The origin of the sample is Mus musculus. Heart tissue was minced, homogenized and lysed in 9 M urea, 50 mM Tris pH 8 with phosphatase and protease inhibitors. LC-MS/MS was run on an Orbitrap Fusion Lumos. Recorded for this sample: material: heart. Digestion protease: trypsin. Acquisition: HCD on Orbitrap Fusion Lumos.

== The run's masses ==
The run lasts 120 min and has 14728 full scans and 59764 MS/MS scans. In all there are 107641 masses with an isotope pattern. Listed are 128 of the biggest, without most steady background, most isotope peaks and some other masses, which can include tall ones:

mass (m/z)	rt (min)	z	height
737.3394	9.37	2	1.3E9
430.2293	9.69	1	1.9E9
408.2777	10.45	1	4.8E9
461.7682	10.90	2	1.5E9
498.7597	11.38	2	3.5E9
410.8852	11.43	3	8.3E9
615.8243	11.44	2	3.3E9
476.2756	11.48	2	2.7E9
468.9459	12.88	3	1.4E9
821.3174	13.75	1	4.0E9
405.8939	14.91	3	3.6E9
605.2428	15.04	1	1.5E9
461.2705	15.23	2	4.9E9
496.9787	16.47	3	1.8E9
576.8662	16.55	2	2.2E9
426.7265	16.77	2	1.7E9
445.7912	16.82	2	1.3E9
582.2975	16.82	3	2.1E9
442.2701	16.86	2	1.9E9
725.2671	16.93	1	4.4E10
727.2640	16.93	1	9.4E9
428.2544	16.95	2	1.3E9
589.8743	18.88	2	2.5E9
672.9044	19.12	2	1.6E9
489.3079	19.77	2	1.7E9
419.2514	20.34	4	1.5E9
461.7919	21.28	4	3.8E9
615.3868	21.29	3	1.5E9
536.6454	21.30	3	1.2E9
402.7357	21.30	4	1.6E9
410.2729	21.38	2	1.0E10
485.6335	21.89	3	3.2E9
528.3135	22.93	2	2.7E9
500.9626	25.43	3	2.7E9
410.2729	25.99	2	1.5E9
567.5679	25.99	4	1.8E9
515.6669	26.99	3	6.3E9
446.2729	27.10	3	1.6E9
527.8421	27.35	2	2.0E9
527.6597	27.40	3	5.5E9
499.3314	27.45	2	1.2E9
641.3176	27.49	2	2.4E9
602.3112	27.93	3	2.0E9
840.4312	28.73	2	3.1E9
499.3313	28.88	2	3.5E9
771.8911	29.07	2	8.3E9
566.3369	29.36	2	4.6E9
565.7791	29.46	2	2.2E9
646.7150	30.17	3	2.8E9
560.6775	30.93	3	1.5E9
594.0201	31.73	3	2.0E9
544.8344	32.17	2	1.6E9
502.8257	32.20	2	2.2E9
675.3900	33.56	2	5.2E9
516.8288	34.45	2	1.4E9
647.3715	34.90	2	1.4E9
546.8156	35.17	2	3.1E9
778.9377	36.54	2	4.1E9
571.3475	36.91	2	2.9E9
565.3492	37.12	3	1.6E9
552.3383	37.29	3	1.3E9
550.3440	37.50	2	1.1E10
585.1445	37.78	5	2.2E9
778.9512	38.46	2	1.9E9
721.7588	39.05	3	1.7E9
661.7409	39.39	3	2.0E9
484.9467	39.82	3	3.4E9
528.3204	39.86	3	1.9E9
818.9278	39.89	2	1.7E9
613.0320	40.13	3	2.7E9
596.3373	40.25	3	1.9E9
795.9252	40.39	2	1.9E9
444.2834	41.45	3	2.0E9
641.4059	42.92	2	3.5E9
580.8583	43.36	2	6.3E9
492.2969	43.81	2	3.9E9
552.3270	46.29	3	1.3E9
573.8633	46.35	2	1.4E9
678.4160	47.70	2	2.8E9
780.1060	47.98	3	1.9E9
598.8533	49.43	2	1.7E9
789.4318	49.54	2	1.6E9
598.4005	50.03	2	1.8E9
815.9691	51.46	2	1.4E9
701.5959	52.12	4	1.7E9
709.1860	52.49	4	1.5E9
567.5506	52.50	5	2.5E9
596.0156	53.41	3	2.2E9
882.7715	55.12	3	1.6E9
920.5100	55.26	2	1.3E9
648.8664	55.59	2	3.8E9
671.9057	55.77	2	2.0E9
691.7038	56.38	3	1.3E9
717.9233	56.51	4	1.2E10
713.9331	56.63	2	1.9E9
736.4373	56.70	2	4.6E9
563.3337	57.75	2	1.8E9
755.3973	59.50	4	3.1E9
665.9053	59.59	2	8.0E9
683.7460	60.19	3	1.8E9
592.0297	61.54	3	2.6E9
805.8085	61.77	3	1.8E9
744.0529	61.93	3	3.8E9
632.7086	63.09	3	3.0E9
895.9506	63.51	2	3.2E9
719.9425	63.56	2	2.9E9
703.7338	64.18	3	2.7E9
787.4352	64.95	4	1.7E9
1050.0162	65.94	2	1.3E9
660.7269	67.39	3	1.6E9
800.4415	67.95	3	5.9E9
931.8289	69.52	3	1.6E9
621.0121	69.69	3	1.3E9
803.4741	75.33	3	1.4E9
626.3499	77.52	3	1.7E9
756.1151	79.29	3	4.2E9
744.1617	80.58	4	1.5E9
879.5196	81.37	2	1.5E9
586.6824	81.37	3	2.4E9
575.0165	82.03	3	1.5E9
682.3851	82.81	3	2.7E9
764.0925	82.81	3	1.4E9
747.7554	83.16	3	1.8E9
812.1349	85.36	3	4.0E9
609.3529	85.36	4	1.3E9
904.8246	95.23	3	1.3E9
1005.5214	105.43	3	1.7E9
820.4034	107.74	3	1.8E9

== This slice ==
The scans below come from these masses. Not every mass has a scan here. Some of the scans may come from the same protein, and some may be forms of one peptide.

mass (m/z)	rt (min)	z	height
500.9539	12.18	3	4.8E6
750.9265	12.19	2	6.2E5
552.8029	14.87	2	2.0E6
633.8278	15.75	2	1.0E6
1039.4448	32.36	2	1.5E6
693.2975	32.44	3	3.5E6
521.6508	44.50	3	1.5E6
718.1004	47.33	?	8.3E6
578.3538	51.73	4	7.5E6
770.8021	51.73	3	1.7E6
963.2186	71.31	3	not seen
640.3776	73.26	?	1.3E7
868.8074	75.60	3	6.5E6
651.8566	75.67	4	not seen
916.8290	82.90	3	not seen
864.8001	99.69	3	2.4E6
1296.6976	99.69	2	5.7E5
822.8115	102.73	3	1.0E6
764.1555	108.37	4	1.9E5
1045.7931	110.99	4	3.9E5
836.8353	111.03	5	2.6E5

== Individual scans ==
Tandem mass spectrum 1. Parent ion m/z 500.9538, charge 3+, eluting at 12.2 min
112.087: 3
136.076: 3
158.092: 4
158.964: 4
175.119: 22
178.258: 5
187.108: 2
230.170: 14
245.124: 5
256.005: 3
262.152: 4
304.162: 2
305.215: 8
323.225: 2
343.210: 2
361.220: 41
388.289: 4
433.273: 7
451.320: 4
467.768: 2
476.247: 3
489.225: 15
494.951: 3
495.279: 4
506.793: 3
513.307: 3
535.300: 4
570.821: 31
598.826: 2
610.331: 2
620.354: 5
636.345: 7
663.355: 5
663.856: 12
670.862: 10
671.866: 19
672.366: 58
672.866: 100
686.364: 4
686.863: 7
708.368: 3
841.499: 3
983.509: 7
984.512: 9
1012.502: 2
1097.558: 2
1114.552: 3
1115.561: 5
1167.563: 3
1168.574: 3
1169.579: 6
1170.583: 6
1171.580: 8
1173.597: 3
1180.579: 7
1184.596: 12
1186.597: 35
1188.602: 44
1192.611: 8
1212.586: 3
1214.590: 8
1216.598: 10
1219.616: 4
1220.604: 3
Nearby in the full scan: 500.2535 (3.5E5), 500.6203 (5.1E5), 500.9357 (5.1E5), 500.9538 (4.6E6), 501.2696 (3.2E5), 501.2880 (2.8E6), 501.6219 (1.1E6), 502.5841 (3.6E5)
Matched peaks: [(175.119, "y1 +R"), (262.152, "y2 +S"), (361.220, "y3 +V"), (476.247, "y4 +D"), (433.273, "b1 +[+304.2071]-Q"), (513.307, "b3²⁺ +C[+57.0215]K[+304.2071]"), (570.821, "b4²⁺ +D"), (620.354, "b5²⁺ +V"), (158.092, "y1-NH3"), (245.124, "y2-NH3"), (343.210, "y3-H2O"), (494.951, "precursor-H2O³⁺"), (495.279, "precursor-NH3³⁺"), (708.368, "internal-C[+57.0215]K[+304.2071]D"), (112.087, "immonium R-NH3"), (305.215, "tag ion")]
Matches: {"[+304.2071]-QC[+57.0215]K[+304.2071]DVSR": "very high, 99%"}
From: Clathrin light chain B (Cltb, Q6IRU5)

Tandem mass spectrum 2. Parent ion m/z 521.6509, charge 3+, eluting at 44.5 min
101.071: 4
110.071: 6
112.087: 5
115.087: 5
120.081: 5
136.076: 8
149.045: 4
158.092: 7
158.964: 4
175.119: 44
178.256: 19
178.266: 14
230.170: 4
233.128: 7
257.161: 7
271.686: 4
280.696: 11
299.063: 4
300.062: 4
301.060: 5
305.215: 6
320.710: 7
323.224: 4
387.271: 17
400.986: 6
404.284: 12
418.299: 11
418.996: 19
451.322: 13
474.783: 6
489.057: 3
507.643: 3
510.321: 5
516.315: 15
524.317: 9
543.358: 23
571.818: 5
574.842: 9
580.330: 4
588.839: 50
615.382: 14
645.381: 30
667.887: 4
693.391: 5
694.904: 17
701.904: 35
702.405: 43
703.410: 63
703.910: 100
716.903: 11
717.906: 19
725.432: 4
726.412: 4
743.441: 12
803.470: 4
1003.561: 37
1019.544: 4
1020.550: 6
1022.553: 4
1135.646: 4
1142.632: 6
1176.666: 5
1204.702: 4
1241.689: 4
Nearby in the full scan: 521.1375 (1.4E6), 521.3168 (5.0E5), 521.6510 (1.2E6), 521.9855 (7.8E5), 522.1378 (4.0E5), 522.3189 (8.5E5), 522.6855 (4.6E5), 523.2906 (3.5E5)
Matched peaks: [(175.119, "y1 +R"), (387.271, "y3 +LV"), (516.315, "y4 +E"), (615.382, "y5 +V"), (743.441, "y6 +Q"), (1003.561, "y8 +PY"), (580.330, "y9²⁺ +R"), (404.284, "b1 +[+304.2071]-V"), (280.696, "b2²⁺ +R"), (474.783, "b5²⁺ +PYQ"), (524.317, "b6²⁺ +V"), (1176.666, "b7 +E"), (588.839, "b7²⁺"), (645.381, "b8²⁺ +L"), (158.092, "y1-NH3"), (257.161, "y2-NH3"), (725.432, "y6-H2O"), (726.412, "y6-NH3"), (1142.632, "y9-NH3"), (571.818, "y9-NH3²⁺"), (543.358, "b2-NH3"), (320.710, "b3-NH3²⁺"), (803.470, "b4-NH3"), (101.071, "immonium Q"), (112.087, "immonium R-NH3"), (136.076, "immonium Y"), (305.215, "tag ion")]
Matches: {"[+304.2071]-VRPYQVELVR": "very high, 99%"}
From: Elongator complex protein 3 (Elp3, Q9CZX0)

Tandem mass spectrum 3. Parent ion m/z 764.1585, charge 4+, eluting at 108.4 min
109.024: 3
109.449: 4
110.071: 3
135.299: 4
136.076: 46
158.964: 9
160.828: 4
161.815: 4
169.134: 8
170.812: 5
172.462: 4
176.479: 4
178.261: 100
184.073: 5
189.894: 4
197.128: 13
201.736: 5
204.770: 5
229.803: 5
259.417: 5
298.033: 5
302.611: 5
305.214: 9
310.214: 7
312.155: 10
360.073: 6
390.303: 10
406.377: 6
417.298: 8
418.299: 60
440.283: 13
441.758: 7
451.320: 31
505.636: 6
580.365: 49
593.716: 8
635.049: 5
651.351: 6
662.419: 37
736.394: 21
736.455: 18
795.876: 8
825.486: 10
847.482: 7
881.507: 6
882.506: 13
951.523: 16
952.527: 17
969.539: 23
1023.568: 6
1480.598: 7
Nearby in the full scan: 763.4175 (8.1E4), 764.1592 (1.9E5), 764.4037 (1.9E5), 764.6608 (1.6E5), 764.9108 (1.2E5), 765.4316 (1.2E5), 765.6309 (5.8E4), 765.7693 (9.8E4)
Matched peaks: [(451.320, "y1 +K[+304.2071]"), (580.365, "y2 +E"), (736.455, "y4 +GV"), (952.527, "y6 +SE"), (1023.568, "y7 +A"), (418.299, "b1 +[+304.2071]-I"), (662.419, "b3 +PF"), (825.486, "b4 +Y"), (882.506, "b5 +G"), (969.539, "b6 +S"), (847.482, "y5-H2O"), (951.523, "b6-H2O"), (390.303, "a1"), (169.134, "internal-PV-CO"), (197.128, "internal-PV"), (310.214, "internal-PVI"), (312.155, "internal-DPV"), (136.076, "immonium Y"), (305.214, "tag ion")]
Matches: {"[+304.2071]-IPFYGSYTEMDPVIIASEGVEK[+304.2071]": "high, 90%"}
From: Signal recognition particle subunit SRP54 (Srp54, P14576)

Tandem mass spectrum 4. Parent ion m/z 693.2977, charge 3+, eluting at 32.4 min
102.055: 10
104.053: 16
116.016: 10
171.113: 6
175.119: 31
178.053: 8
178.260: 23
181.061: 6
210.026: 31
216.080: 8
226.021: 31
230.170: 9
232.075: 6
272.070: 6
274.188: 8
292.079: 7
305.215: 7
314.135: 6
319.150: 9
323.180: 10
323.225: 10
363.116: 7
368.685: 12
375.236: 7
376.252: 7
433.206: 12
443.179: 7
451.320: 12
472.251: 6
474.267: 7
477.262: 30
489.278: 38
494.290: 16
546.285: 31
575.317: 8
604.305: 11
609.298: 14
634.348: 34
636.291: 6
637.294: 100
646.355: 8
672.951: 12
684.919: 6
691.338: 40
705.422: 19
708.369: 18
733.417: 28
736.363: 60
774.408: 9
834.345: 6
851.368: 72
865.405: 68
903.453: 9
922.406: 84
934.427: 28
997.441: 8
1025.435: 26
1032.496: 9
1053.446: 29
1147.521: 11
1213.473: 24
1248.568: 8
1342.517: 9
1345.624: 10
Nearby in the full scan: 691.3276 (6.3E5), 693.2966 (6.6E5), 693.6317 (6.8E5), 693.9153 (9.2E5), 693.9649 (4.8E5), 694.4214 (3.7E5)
Matched peaks: [(175.119, "y1 +R"), (274.188, "y2 +V"), (375.236, "y3 +T"), (489.278, "y4 +N"), (604.305, "y5 +D"), (691.338, "y6 +S"), (851.368, "y7 +C[+57.0215]"), (922.406, "y8 +A"), (1053.446, "y9 +M"), (1213.473, "y10 +C[+57.0215]"), (1342.517, "y11 +E"), (477.262, "b2 +[+304.2071]-GD"), (637.294, "b3 +C[+57.0215]"), (736.363, "b4 +V"), (865.405, "b5 +E"), (1025.435, "b6 +C[+57.0215]"), (472.251, "y4-NH3"), (834.345, "y7-NH3"), (609.298, "a3"), (708.369, "a4"), (997.441, "a6"), (232.075, "internal-AC[+57.0215]"), (292.079, "internal-C[+57.0215]M"), (363.116, "internal-C[+57.0215]MA"), (102.055, "immonium E"), (104.053, "immonium M"), (305.215, "tag ion")]
Matches: {"[+304.2071]-GDC[+57.0215]VEC[+57.0215]MAC[+57.0215]SDNTVR": "very high, 99%"}
From: Mannose-6-phosphate isomerase (Mpi, Q924M7)

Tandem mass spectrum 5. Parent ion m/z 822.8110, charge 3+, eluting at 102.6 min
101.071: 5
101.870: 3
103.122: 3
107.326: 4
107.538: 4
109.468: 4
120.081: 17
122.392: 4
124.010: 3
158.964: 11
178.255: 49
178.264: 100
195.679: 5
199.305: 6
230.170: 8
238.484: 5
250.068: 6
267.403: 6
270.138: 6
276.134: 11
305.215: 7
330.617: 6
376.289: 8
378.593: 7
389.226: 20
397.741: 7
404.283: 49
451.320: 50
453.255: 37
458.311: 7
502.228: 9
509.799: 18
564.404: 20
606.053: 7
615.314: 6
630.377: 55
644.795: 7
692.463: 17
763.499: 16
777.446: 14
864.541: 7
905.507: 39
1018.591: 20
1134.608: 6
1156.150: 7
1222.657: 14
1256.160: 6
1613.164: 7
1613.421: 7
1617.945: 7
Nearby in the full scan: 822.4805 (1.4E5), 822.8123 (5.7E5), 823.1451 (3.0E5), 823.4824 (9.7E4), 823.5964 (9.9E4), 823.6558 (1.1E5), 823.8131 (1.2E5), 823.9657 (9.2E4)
Matched peaks: [(451.320, "y1 +K[+304.2071]"), (564.404, "y2 +L"), (692.463, "y3 +Q"), (763.499, "y4 +A"), (864.541, "y5 +T"), (1222.657, "y9"), (404.283, "b1 +[+304.2071]-V"), (630.377, "b3 +PE"), (777.446, "b4 +F"), (905.507, "b5 +Q"), (1018.591, "b6 +L"), (376.289, "a1"), (276.134, "internal-FQ"), (502.228, "internal-PEFQ"), (615.314, "internal-PEFQL"), (101.071, "immonium Q"), (120.081, "immonium F"), (305.215, "tag ion")]
Matches: {"[+304.2071]-VPEFQLLIGDDATAQLK[+304.2071]": "very high, 99%"}
From: Mannose-6-phosphate isomerase (Mpi, Q924M7)

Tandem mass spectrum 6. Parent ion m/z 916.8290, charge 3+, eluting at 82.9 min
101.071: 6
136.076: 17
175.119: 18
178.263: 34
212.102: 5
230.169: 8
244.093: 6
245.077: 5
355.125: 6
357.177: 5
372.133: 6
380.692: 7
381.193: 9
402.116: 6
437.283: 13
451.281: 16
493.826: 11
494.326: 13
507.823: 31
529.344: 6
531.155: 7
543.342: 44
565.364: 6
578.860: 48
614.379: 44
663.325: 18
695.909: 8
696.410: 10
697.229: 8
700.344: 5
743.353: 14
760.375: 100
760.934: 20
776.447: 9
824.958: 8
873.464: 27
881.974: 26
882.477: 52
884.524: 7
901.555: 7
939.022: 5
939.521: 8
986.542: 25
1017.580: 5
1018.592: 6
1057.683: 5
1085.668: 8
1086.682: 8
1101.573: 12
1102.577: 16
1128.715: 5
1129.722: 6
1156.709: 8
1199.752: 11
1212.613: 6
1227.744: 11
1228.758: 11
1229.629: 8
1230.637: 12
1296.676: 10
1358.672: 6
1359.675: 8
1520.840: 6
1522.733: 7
Matched peaks: [(175.119, "y1 +R"), (663.325, "y6"), (760.375, "y7 +P"), (380.692, "y7²⁺"), (873.464, "y8 +L"), (986.542, "y9 +L"), (1101.573, "y10 +D"), (1229.629, "y11 +Q"), (1358.672, "y12 +E"), (901.555, "b5"), (451.281, "b5²⁺"), (507.823, "b6²⁺ +L"), (1085.668, "b7 +A"), (543.342, "b7²⁺"), (1156.709, "b8 +A"), (578.860, "b8²⁺"), (1227.744, "b9 +A"), (614.379, "b9²⁺"), (695.909, "b10²⁺ +Y"), (881.974, "b13²⁺ +EQD"), (743.353, "y7-NH3"), (1212.613, "y11-NH3"), (884.524, "b5-NH3"), (1057.683, "a7"), (1128.715, "a8"), (1199.752, "a9"), (212.102, "internal-PGG"), (244.093, "internal-QD"), (357.177, "internal-QDL"), (372.133, "internal-PGGC[+57.0215]"), (101.071, "immonium Q"), (136.076, "immonium Y"), (696.410, "b10²⁺ isotope"), (882.477, "b13²⁺ isotope"), (1102.577, "y10 isotope"), (1129.722, "a8 isotope"), (1230.637, "y11 isotope"), (1359.675, "y12 isotope")]
Matches: {"[+304.2071]-RVVNQLAAAYEQDLLPGGC[+57.0215]TLR": "very high, 99%"}
From: Mitochondrial disaggregase (Clpb, Q60649)

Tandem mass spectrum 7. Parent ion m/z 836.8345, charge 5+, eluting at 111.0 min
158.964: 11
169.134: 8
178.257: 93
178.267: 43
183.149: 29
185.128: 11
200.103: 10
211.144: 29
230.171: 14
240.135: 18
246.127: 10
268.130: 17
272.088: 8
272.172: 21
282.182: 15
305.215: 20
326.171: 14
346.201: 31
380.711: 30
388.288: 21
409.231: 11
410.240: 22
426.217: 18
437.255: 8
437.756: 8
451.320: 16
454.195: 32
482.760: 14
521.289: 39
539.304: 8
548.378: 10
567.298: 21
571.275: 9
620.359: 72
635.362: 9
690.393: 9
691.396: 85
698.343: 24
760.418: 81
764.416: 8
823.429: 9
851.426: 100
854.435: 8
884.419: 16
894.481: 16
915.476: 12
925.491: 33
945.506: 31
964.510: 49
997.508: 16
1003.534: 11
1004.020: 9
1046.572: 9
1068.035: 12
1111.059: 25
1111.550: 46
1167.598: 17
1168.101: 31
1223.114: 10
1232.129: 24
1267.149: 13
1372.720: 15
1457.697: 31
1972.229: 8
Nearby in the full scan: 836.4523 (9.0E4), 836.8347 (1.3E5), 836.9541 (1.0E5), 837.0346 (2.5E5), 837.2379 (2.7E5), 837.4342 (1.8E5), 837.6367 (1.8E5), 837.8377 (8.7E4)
Matched peaks: [(272.172, "y2 +PR"), (409.231, "y3 +H"), (567.298, "y5 +GT"), (698.343, "y6 +M"), (884.419, "y7 +W"), (997.508, "y8 +L"), (1457.697, "y12"), (945.506, "y13²⁺ +K[+304.2071]"), (1111.059, "y16²⁺ +SED"), (1167.598, "y17²⁺ +I"), (1267.149, "y19²⁺ +AQ"), (521.289, "b2 +[+304.2071]-SE"), (620.359, "b3 +V"), (691.396, "b4 +A"), (851.426, "b5 +C[+57.0215]"), (964.510, "b6 +L"), (1223.114, "y18-NH3²⁺"), (823.429, "a5"), (282.182, "internal-PLA"), (326.171, "internal-DPL"), (410.240, "internal-PLAQ"), (764.416, "internal-SEDK[+304.2071]"), (305.215, "tag ion"), (1168.101, "y17²⁺ isotope")]
Matches: {"[+304.2071]-SEVAC[+57.0215]LLASSDPLAQISEDK[+304.2071]PYAELWMGTHPR": "very high, 99%"}
From: Mannose-6-phosphate isomerase (Mpi, Q924M7)

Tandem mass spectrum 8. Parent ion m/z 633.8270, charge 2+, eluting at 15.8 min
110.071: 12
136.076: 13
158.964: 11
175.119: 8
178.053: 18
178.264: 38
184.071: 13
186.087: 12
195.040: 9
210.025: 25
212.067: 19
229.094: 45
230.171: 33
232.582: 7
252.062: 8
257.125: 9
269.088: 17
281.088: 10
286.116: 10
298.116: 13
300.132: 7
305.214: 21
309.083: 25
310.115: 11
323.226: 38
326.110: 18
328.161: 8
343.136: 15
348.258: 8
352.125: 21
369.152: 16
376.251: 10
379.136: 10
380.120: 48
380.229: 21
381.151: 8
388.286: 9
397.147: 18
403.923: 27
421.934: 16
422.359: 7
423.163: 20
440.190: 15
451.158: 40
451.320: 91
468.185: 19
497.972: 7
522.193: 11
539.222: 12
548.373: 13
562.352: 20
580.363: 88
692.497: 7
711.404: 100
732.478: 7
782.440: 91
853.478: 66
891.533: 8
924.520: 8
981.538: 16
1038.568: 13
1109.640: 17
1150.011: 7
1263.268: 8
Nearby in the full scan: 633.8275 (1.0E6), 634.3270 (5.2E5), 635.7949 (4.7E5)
Matched peaks: [(451.320, "y1 +K[+304.2071]"), (580.363, "y2 +E"), (711.404, "y3 +M"), (782.440, "y4 +A"), (853.478, "y5 +A"), (924.520, "y6 +A"), (981.538, "y7 +G"), (1038.568, "y8 +G"), (229.094, "b2 +NN"), (286.116, "b3 +G"), (343.136, "b4 +G"), (562.352, "y2-H2O"), (212.067, "b2-NH3"), (269.088, "b3-NH3"), (326.110, "b4-NH3"), (397.147, "b5-NH3"), (468.185, "b6-NH3"), (539.222, "b7-NH3"), (186.087, "internal-GGA"), (257.125, "internal-GGAA"), (300.132, "internal-NGGA"), (305.214, "tag ion")]
Matches: {"NNGGAAAMEK[+304.2071]": "very high, 99%"}
From: Phosphoserine aminotransferase (Psat1, Q99K85)

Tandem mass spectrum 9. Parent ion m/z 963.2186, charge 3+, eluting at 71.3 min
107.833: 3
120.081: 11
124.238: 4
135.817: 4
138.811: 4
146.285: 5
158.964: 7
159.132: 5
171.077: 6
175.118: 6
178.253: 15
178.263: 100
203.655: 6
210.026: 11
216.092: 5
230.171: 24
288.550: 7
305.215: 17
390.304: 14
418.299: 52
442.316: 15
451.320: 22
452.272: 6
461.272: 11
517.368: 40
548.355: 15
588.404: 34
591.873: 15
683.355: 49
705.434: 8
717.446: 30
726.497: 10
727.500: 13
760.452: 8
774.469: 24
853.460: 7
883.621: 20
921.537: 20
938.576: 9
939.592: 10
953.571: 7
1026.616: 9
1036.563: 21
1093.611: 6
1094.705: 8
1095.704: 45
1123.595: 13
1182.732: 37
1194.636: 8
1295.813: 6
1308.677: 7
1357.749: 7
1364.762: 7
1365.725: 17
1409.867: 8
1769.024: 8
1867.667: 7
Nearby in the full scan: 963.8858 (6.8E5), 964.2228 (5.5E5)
Matched peaks: [(451.320, "y1 +K[+304.2071]"), (883.621, "y2 +K[+304.2071]"), (442.316, "y2²⁺"), (1095.704, "y4 +PD"), (548.355, "y4²⁺"), (1182.732, "y5 +S"), (591.873, "y5²⁺"), (1295.813, "y6 +I"), (1409.867, "y7 +N"), (705.434, "y7²⁺"), (418.299, "b1 +[+304.2071]-L"), (517.368, "b2 +V"), (588.404, "b3 +A"), (717.446, "b4 +E"), (774.469, "b5 +G"), (921.537, "b6 +F"), (1036.563, "b7 +D"), (1123.595, "b8 +S"), (1194.636, "b9 +A"), (1308.677, "b10 +N"), (390.304, "a1"), (120.081, "immonium F"), (305.215, "tag ion")]
Matches: {"[+304.2071]-LVAEGFDSANGINISPDK[+304.2071]K[+304.2071]": "very high, 99%"}
From: Serum paraoxonase/arylesterase 2 (Pon2, Q62086)

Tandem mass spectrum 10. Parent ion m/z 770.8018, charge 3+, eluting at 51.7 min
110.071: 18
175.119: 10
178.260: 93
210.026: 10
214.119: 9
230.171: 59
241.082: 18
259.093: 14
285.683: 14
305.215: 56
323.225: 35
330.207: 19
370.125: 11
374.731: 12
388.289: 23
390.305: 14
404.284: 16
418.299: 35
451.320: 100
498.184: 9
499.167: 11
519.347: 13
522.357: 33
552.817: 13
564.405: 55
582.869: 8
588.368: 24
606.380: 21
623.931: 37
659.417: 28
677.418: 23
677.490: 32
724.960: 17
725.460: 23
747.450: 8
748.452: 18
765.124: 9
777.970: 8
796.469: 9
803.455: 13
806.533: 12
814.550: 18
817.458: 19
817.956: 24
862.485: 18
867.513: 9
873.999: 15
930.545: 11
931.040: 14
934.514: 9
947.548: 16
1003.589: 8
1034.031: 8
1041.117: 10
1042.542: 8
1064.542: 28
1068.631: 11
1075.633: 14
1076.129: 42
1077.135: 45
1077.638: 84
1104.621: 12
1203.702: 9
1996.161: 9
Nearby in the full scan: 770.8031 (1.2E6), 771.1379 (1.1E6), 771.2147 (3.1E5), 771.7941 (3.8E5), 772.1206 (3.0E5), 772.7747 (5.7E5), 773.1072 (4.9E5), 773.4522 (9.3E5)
Matched peaks: [(451.320, "y1 +K[+304.2071]"), (564.405, "y2 +L"), (677.490, "y3 +L"), (814.550, "y4 +H"), (623.931, "y5²⁺ +K[+304.2071]"), (724.960, "y7²⁺ +SD"), (418.299, "b1 +[+304.2071]-I"), (519.347, "b2 +T"), (862.485, "b5 +VED"), (1064.542, "b7 +SD"), (817.458, "b9²⁺ +K[+304.2071]H"), (873.999, "b10²⁺ +L"), (930.545, "b11²⁺ +L"), (390.305, "a1"), (765.124, "precursor-NH3³⁺"), (110.071, "immonium H"), (305.215, "tag ion"), (725.460, "y7²⁺ isotope"), (817.956, "b9²⁺ isotope"), (931.040, "b11²⁺ isotope")]
Matches: {"[+304.2071]-ITVEDSDK[+304.2071]HLLK[+304.2071]": "very high, 99%"}
From: Mitochondrial disaggregase (Clpb, Q60649)

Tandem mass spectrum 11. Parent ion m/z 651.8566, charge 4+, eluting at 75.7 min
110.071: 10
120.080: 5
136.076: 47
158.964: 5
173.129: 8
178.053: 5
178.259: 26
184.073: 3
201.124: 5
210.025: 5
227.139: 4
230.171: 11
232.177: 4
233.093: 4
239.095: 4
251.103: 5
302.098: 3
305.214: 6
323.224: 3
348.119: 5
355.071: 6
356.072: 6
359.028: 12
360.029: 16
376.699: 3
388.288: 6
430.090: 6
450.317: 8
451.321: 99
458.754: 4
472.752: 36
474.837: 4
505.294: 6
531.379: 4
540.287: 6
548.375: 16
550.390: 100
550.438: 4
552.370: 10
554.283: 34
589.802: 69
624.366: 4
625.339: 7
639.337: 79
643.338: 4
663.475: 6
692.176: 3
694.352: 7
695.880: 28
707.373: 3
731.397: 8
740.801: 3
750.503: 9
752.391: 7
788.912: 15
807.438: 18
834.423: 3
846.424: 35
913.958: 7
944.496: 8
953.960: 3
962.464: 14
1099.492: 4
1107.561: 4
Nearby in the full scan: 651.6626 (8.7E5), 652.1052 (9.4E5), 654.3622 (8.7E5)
Matched peaks: [(451.321, "y1 +K[+304.2071]"), (550.390, "y2 +V"), (663.475, "y3 +I"), (750.503, "y4 +S"), (694.352, "b4"), (807.438, "b5 +L"), (944.496, "b6 +H"), (472.752, "b6²⁺"), (1107.561, "b7 +Y"), (554.283, "b7²⁺"), (589.802, "b8²⁺ +A"), (639.337, "b9²⁺ +V"), (695.880, "b10²⁺ +L"), (731.397, "b11²⁺ +A"), (788.912, "b12²⁺ +D"), (846.424, "b13²⁺ +D"), (962.464, "b15-H2O²⁺"), (173.129, "internal-SI-CO"), (201.124, "internal-SI"), (233.093, "internal-YS-H2O"), (251.103, "internal-YS"), (302.098, "internal-ADD"), (110.071, "immonium H"), (136.076, "immonium Y"), (305.214, "tag ion")]
Matches: {"[+304.2071]-GC[+57.0215]TALHYAVLADDYSIVK[+304.2071]": "very high, 99%"}
From: Mitochondrial disaggregase (Clpb, Q60649)

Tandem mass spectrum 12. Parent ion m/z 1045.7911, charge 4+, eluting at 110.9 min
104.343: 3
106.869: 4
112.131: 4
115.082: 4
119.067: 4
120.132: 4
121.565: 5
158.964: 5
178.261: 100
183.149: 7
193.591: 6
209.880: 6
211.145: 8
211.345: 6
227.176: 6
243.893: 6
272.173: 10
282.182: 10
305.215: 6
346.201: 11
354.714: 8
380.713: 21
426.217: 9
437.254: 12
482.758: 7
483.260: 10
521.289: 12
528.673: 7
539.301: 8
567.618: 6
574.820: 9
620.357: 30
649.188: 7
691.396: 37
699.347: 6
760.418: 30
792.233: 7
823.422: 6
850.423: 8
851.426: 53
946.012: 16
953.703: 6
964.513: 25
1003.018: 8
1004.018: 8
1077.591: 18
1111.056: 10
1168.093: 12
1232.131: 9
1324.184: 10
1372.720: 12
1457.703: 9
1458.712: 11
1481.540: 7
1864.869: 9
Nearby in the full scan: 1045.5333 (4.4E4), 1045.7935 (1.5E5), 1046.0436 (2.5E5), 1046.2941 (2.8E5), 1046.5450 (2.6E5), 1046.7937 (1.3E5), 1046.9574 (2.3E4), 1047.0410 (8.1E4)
The same neutral mass as scan 7, at another charge and at about the same time. The peaks in common include that scan's b2, b3, b4, b5, b6, y2, y12 and y16²⁺.
Matched peaks: [(272.173, "y2 +PR"), (1457.703, "y12"), (1003.018, "y14²⁺ +DK[+304.2071]"), (1111.056, "y16²⁺ +SE"), (521.289, "b2 +[+304.2071]-SE"), (620.357, "b3 +V"), (691.396, "b4 +A"), (851.426, "b5 +C[+57.0215]"), (964.513, "b6 +L"), (1077.591, "b7 +L"), (282.182, "internal-PLA"), (305.215, "tag ion"), (1458.712, "y12 isotope")]
Matches: {"[+304.2071]-SEVAC[+57.0215]LLASSDPLAQISEDK[+304.2071]PYAELWMGTHPR": "high, 90%"}
From: Mannose-6-phosphate isomerase (Mpi, Q924M7)

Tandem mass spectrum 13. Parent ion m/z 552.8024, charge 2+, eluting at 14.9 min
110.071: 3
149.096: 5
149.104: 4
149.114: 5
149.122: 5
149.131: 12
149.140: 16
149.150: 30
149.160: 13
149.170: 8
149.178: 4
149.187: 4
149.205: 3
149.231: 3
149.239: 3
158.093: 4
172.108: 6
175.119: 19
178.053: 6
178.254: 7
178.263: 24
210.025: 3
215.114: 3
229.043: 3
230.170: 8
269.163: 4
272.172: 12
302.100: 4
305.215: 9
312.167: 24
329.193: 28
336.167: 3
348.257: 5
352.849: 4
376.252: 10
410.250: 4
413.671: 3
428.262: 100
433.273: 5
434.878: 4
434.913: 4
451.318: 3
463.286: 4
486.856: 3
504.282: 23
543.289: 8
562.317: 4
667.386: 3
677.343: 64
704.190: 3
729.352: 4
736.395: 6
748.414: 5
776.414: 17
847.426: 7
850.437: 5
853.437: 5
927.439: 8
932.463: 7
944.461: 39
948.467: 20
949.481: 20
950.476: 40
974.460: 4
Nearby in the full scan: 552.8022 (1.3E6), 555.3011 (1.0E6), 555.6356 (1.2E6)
Matched peaks: [(175.119, "y1 +R"), (329.193, "y3 +PG"), (428.262, "y4 +V"), (543.289, "y5 +D"), (729.352, "y7 +GE"), (376.252, "b1 +[+304.2071]-A"), (433.273, "b2 +G"), (562.317, "b3 +E"), (677.343, "b4 +D"), (776.414, "b5 +V"), (158.093, "y1-NH3"), (215.114, "y2-NH3"), (312.167, "y3-NH3"), (410.250, "y4-H2O"), (348.257, "a1"), (748.414, "a5"), (302.100, "internal-GED"), (305.215, "tag ion")]
Matches: {"[+304.2071]-AGEDVPGR": "very high, 99%"}
From: CLIP associating protein 1 (Clasp1, A0A0A6YWK1)

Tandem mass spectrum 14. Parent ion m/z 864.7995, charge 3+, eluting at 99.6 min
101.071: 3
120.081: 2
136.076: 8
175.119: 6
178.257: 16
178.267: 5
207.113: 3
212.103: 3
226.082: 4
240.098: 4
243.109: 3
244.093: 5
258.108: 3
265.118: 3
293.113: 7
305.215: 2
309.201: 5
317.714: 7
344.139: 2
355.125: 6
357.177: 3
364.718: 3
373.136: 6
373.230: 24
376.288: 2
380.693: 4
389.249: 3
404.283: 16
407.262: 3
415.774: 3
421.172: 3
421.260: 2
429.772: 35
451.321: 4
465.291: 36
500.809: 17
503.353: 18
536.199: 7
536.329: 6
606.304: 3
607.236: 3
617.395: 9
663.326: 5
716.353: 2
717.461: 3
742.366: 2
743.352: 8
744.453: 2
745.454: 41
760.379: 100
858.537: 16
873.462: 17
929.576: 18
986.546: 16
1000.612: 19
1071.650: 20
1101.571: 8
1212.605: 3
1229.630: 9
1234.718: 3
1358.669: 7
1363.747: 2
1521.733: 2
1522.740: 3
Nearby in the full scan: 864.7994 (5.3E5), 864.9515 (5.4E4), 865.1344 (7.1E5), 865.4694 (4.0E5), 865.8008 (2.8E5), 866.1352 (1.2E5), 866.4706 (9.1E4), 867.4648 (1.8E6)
Compared with scan 6, the neutral mass is about 156.09 Da lighter. Shared peaks include scan 6's y6, y7, y7²⁺, y8, y9, y10, y11 and y12. Moved by the same mass: scan 6's b5 to 745.454 (b4 here), b7 to 929.576 (b6 here), b8 to 1000.612 (b7 here), b9 to 1071.650 (b8 here).
Matched peaks: [(175.119, "y1 +R"), (389.249, "y3 +TL"), (606.304, "y5 +GC[+57.0215]"), (663.326, "y6 +G"), (760.379, "y7 +P"), (380.693, "y7²⁺"), (873.462, "y8 +L"), (986.546, "y9 +L"), (1101.571, "y10 +D"), (1229.630, "y11 +Q"), (1358.669, "y12 +E"), (1521.733, "y13 +Y"), (404.283, "b1 +[+304.2071]-V"), (503.353, "b2 +V"), (617.395, "b3 +N"), (745.454, "b4 +Q"), (858.537, "b5 +L"), (929.576, "b6 +A"), (1000.612, "b7 +A"), (1071.650, "b8 +A"), (1234.718, "b9 +Y"), (1363.747, "b10 +E"), (742.366, "y7-H2O"), (743.352, "y7-NH3"), (1212.605, "y11-NH3"), (376.288, "a1"), (717.461, "a4"), (212.103, "internal-PGG"), (240.098, "internal-EQ-H2O"), (243.109, "internal-NQ"), (244.093, "internal-QD"), (258.108, "internal-EQ"), (265.118, "internal-YE-CO"), (293.113, "internal-YE"), (355.125, "internal-EQD-H2O"), (357.177, "internal-QDL"), (373.136, "internal-EQD"), (421.172, "internal-YEQ"), (536.199, "internal-YEQD"), (101.071, "immonium Q"), (136.076, "immonium Y"), (305.215, "tag ion"), (1522.740, "y13 isotope")]
Matches: {"[+304.2071]-VVNQLAAAYEQDLLPGGC[+57.0215]TLR": "very high, 99%"}
From: Mitochondrial disaggregase (Clpb, Q60649)

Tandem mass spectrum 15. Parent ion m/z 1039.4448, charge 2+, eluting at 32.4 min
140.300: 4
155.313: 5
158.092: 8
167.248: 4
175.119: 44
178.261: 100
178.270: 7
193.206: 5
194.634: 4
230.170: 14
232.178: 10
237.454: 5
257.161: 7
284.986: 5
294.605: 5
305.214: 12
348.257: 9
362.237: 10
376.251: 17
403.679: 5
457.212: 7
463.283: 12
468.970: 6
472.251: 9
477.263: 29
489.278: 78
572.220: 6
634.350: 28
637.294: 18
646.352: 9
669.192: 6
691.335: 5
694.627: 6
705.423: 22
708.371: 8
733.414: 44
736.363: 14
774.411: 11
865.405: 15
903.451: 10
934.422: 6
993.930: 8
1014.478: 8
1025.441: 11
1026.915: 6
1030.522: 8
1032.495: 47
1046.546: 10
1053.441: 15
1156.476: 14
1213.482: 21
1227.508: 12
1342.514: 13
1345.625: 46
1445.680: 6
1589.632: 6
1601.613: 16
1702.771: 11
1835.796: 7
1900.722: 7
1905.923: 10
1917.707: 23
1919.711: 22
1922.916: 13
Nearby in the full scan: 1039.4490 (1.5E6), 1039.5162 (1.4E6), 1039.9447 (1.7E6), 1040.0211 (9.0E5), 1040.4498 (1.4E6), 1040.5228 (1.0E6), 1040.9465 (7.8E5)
Same neutral mass as scan 4, in a different charge state and at about the same time. The peaks in common include that scan's b5, b6, y1, y4, y6, y9, y10 and y11.
Matched peaks: [(175.119, "y1 +R"), (489.278, "y4 +NTV"), (691.335, "y6 +SD"), (1053.441, "y9 +MAC[+57.0215]"), (1213.482, "y10 +C[+57.0215]"), (1342.514, "y11 +E"), (1601.613, "y13 +C[+57.0215]V"), (362.237, "b1 +[+304.2071]-G"), (477.263, "b2 +D"), (637.294, "b3 +C[+57.0215]"), (736.363, "b4 +V"), (865.405, "b5 +E"), (1025.441, "b6 +C[+57.0215]"), (1156.476, "b7 +M"), (1227.508, "b8 +A"), (158.092, "y1-NH3"), (257.161, "y2-NH3"), (472.251, "y4-NH3"), (708.371, "a4"), (305.214, "tag ion")]
Matches: {"[+304.2071]-GDC[+57.0215]VEC[+57.0215]MAC[+57.0215]SDNTVR": "very high, 99%"}
From: Mannose-6-phosphate isomerase (Mpi, Q924M7)

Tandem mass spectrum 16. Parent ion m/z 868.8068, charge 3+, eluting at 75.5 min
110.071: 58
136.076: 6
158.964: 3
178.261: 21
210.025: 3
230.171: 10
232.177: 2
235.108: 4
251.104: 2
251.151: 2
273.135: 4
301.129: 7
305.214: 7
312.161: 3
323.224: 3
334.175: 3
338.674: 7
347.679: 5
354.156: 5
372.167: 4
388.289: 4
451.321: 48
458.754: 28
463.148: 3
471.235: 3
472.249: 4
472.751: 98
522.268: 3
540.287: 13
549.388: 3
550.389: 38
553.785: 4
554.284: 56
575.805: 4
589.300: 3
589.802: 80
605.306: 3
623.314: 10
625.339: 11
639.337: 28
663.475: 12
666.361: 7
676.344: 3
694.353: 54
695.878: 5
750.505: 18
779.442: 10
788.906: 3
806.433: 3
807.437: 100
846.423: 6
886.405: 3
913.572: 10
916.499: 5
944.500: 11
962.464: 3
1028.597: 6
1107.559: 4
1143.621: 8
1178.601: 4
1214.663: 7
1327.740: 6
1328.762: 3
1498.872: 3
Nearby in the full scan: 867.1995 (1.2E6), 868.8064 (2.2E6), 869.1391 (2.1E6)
The same neutral mass as scan 11, at another charge and at about the same time. The peaks in common include scan 11's b9²⁺, b10²⁺, b12²⁺, b13²⁺, y1, y2, y3 and y4.
Matched peaks: [(451.321, "y1 +K[+304.2071]"), (550.389, "y2 +V"), (663.475, "y3 +I"), (750.505, "y4 +S"), (913.572, "y5 +Y"), (1028.597, "y6 +D"), (1143.621, "y7 +D"), (1214.663, "y8 +A"), (1327.740, "y9 +L"), (522.268, "b2 +[+304.2071]-GC[+57.0215]"), (623.314, "b3 +T"), (694.353, "b4 +A"), (807.437, "b5 +L"), (944.500, "b6 +H"), (472.751, "b6²⁺"), (1107.559, "b7 +Y"), (554.284, "b7²⁺"), (1178.601, "b8 +A"), (589.802, "b8²⁺"), (639.337, "b9²⁺ +V"), (695.878, "b10²⁺ +L"), (788.906, "b12²⁺ +AD"), (846.423, "b13²⁺ +D"), (605.306, "b3-H2O"), (676.344, "b4-H2O"), (962.464, "b15-H2O²⁺"), (666.361, "a4"), (779.442, "a5"), (916.499, "a6"), (235.108, "internal-YA"), (251.104, "internal-YS"), (251.151, "internal-LH"), (273.135, "internal-HY-CO"), (301.129, "internal-HY"), (334.175, "internal-YAV"), (372.167, "internal-HYA"), (471.235, "internal-HYAV"), (110.071, "immonium H"), (136.076, "immonium Y"), (305.214, "tag ion")]
Matches: {"[+304.2071]-GC[+57.0215]TALHYAVLADDYSIVK[+304.2071]": "very high, 99%"}
From: Mitochondrial disaggregase (Clpb, Q60649)

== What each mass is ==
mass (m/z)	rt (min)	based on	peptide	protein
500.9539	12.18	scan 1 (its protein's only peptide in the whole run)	[+304.2071]-QC[+57.0215]K[+304.2071]DVSR	Cltb (rests on one peptide)
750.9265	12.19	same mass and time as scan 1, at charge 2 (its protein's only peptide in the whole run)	[+304.2071]-QC[+57.0215]K[+304.2071]DVSR	Cltb (rests on one peptide)
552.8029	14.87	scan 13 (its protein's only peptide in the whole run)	[+304.2071]-AGEDVPGR	Clasp1 (rests on one peptide)
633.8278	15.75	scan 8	NNGGAAAMEK[+304.2071]	Psat1
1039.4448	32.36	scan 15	[+304.2071]-GDC[+57.0215]VEC[+57.0215]MAC[+57.0215]SDNTVR	Mpi
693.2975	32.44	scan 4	[+304.2071]-GDC[+57.0215]VEC[+57.0215]MAC[+57.0215]SDNTVR	Mpi
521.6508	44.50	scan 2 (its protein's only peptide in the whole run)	[+304.2071]-VRPYQVELVR	Elp3 (rests on one peptide)
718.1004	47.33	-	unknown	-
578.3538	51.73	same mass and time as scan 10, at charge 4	[+304.2071]-ITVEDSDK[+304.2071]HLLK[+304.2071]	Clpb
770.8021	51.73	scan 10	[+304.2071]-ITVEDSDK[+304.2071]HLLK[+304.2071]	Clpb
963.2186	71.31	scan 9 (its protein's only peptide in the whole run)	[+304.2071]-LVAEGFDSANGINISPDK[+304.2071]K[+304.2071]	Pon2 (rests on one peptide)
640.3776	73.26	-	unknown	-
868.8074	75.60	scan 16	[+304.2071]-GC[+57.0215]TALHYAVLADDYSIVK[+304.2071]	Clpb
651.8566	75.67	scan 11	[+304.2071]-GC[+57.0215]TALHYAVLADDYSIVK[+304.2071]	Clpb
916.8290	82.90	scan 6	[+304.2071]-RVVNQLAAAYEQDLLPGGC[+57.0215]TLR	Clpb
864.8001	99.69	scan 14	[+304.2071]-VVNQLAAAYEQDLLPGGC[+57.0215]TLR	Clpb
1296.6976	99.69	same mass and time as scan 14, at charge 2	[+304.2071]-VVNQLAAAYEQDLLPGGC[+57.0215]TLR	Clpb
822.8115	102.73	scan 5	[+304.2071]-VPEFQLLIGDDATAQLK[+304.2071]	Mpi
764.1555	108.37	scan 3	[+304.2071]-IPFYGSYTEMDPVIIASEGVEK[+304.2071]	Srp54
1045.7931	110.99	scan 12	[+304.2071]-SEVAC[+57.0215]LLASSDPLAQISEDK[+304.2071]PYAELWMGTHPR	Mpi
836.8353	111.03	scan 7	[+304.2071]-SEVAC[+57.0215]LLASSDPLAQISEDK[+304.2071]PYAELWMGTHPR	Mpi

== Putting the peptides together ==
- Scans 4, 5, 7, 12 and 15: 3 peptides of Mannose-6-phosphate isomerase (Mpi, Q924M7). These scans cover residues 25-56, 164-180 and 281-295 of its 423 residues.
- Scans 6, 10, 11, 14 and 16: 4 peptides of Mitochondrial disaggregase (Clpb, Q60649). These scans cover residues 236-253 and 599-632 of its 677 residues.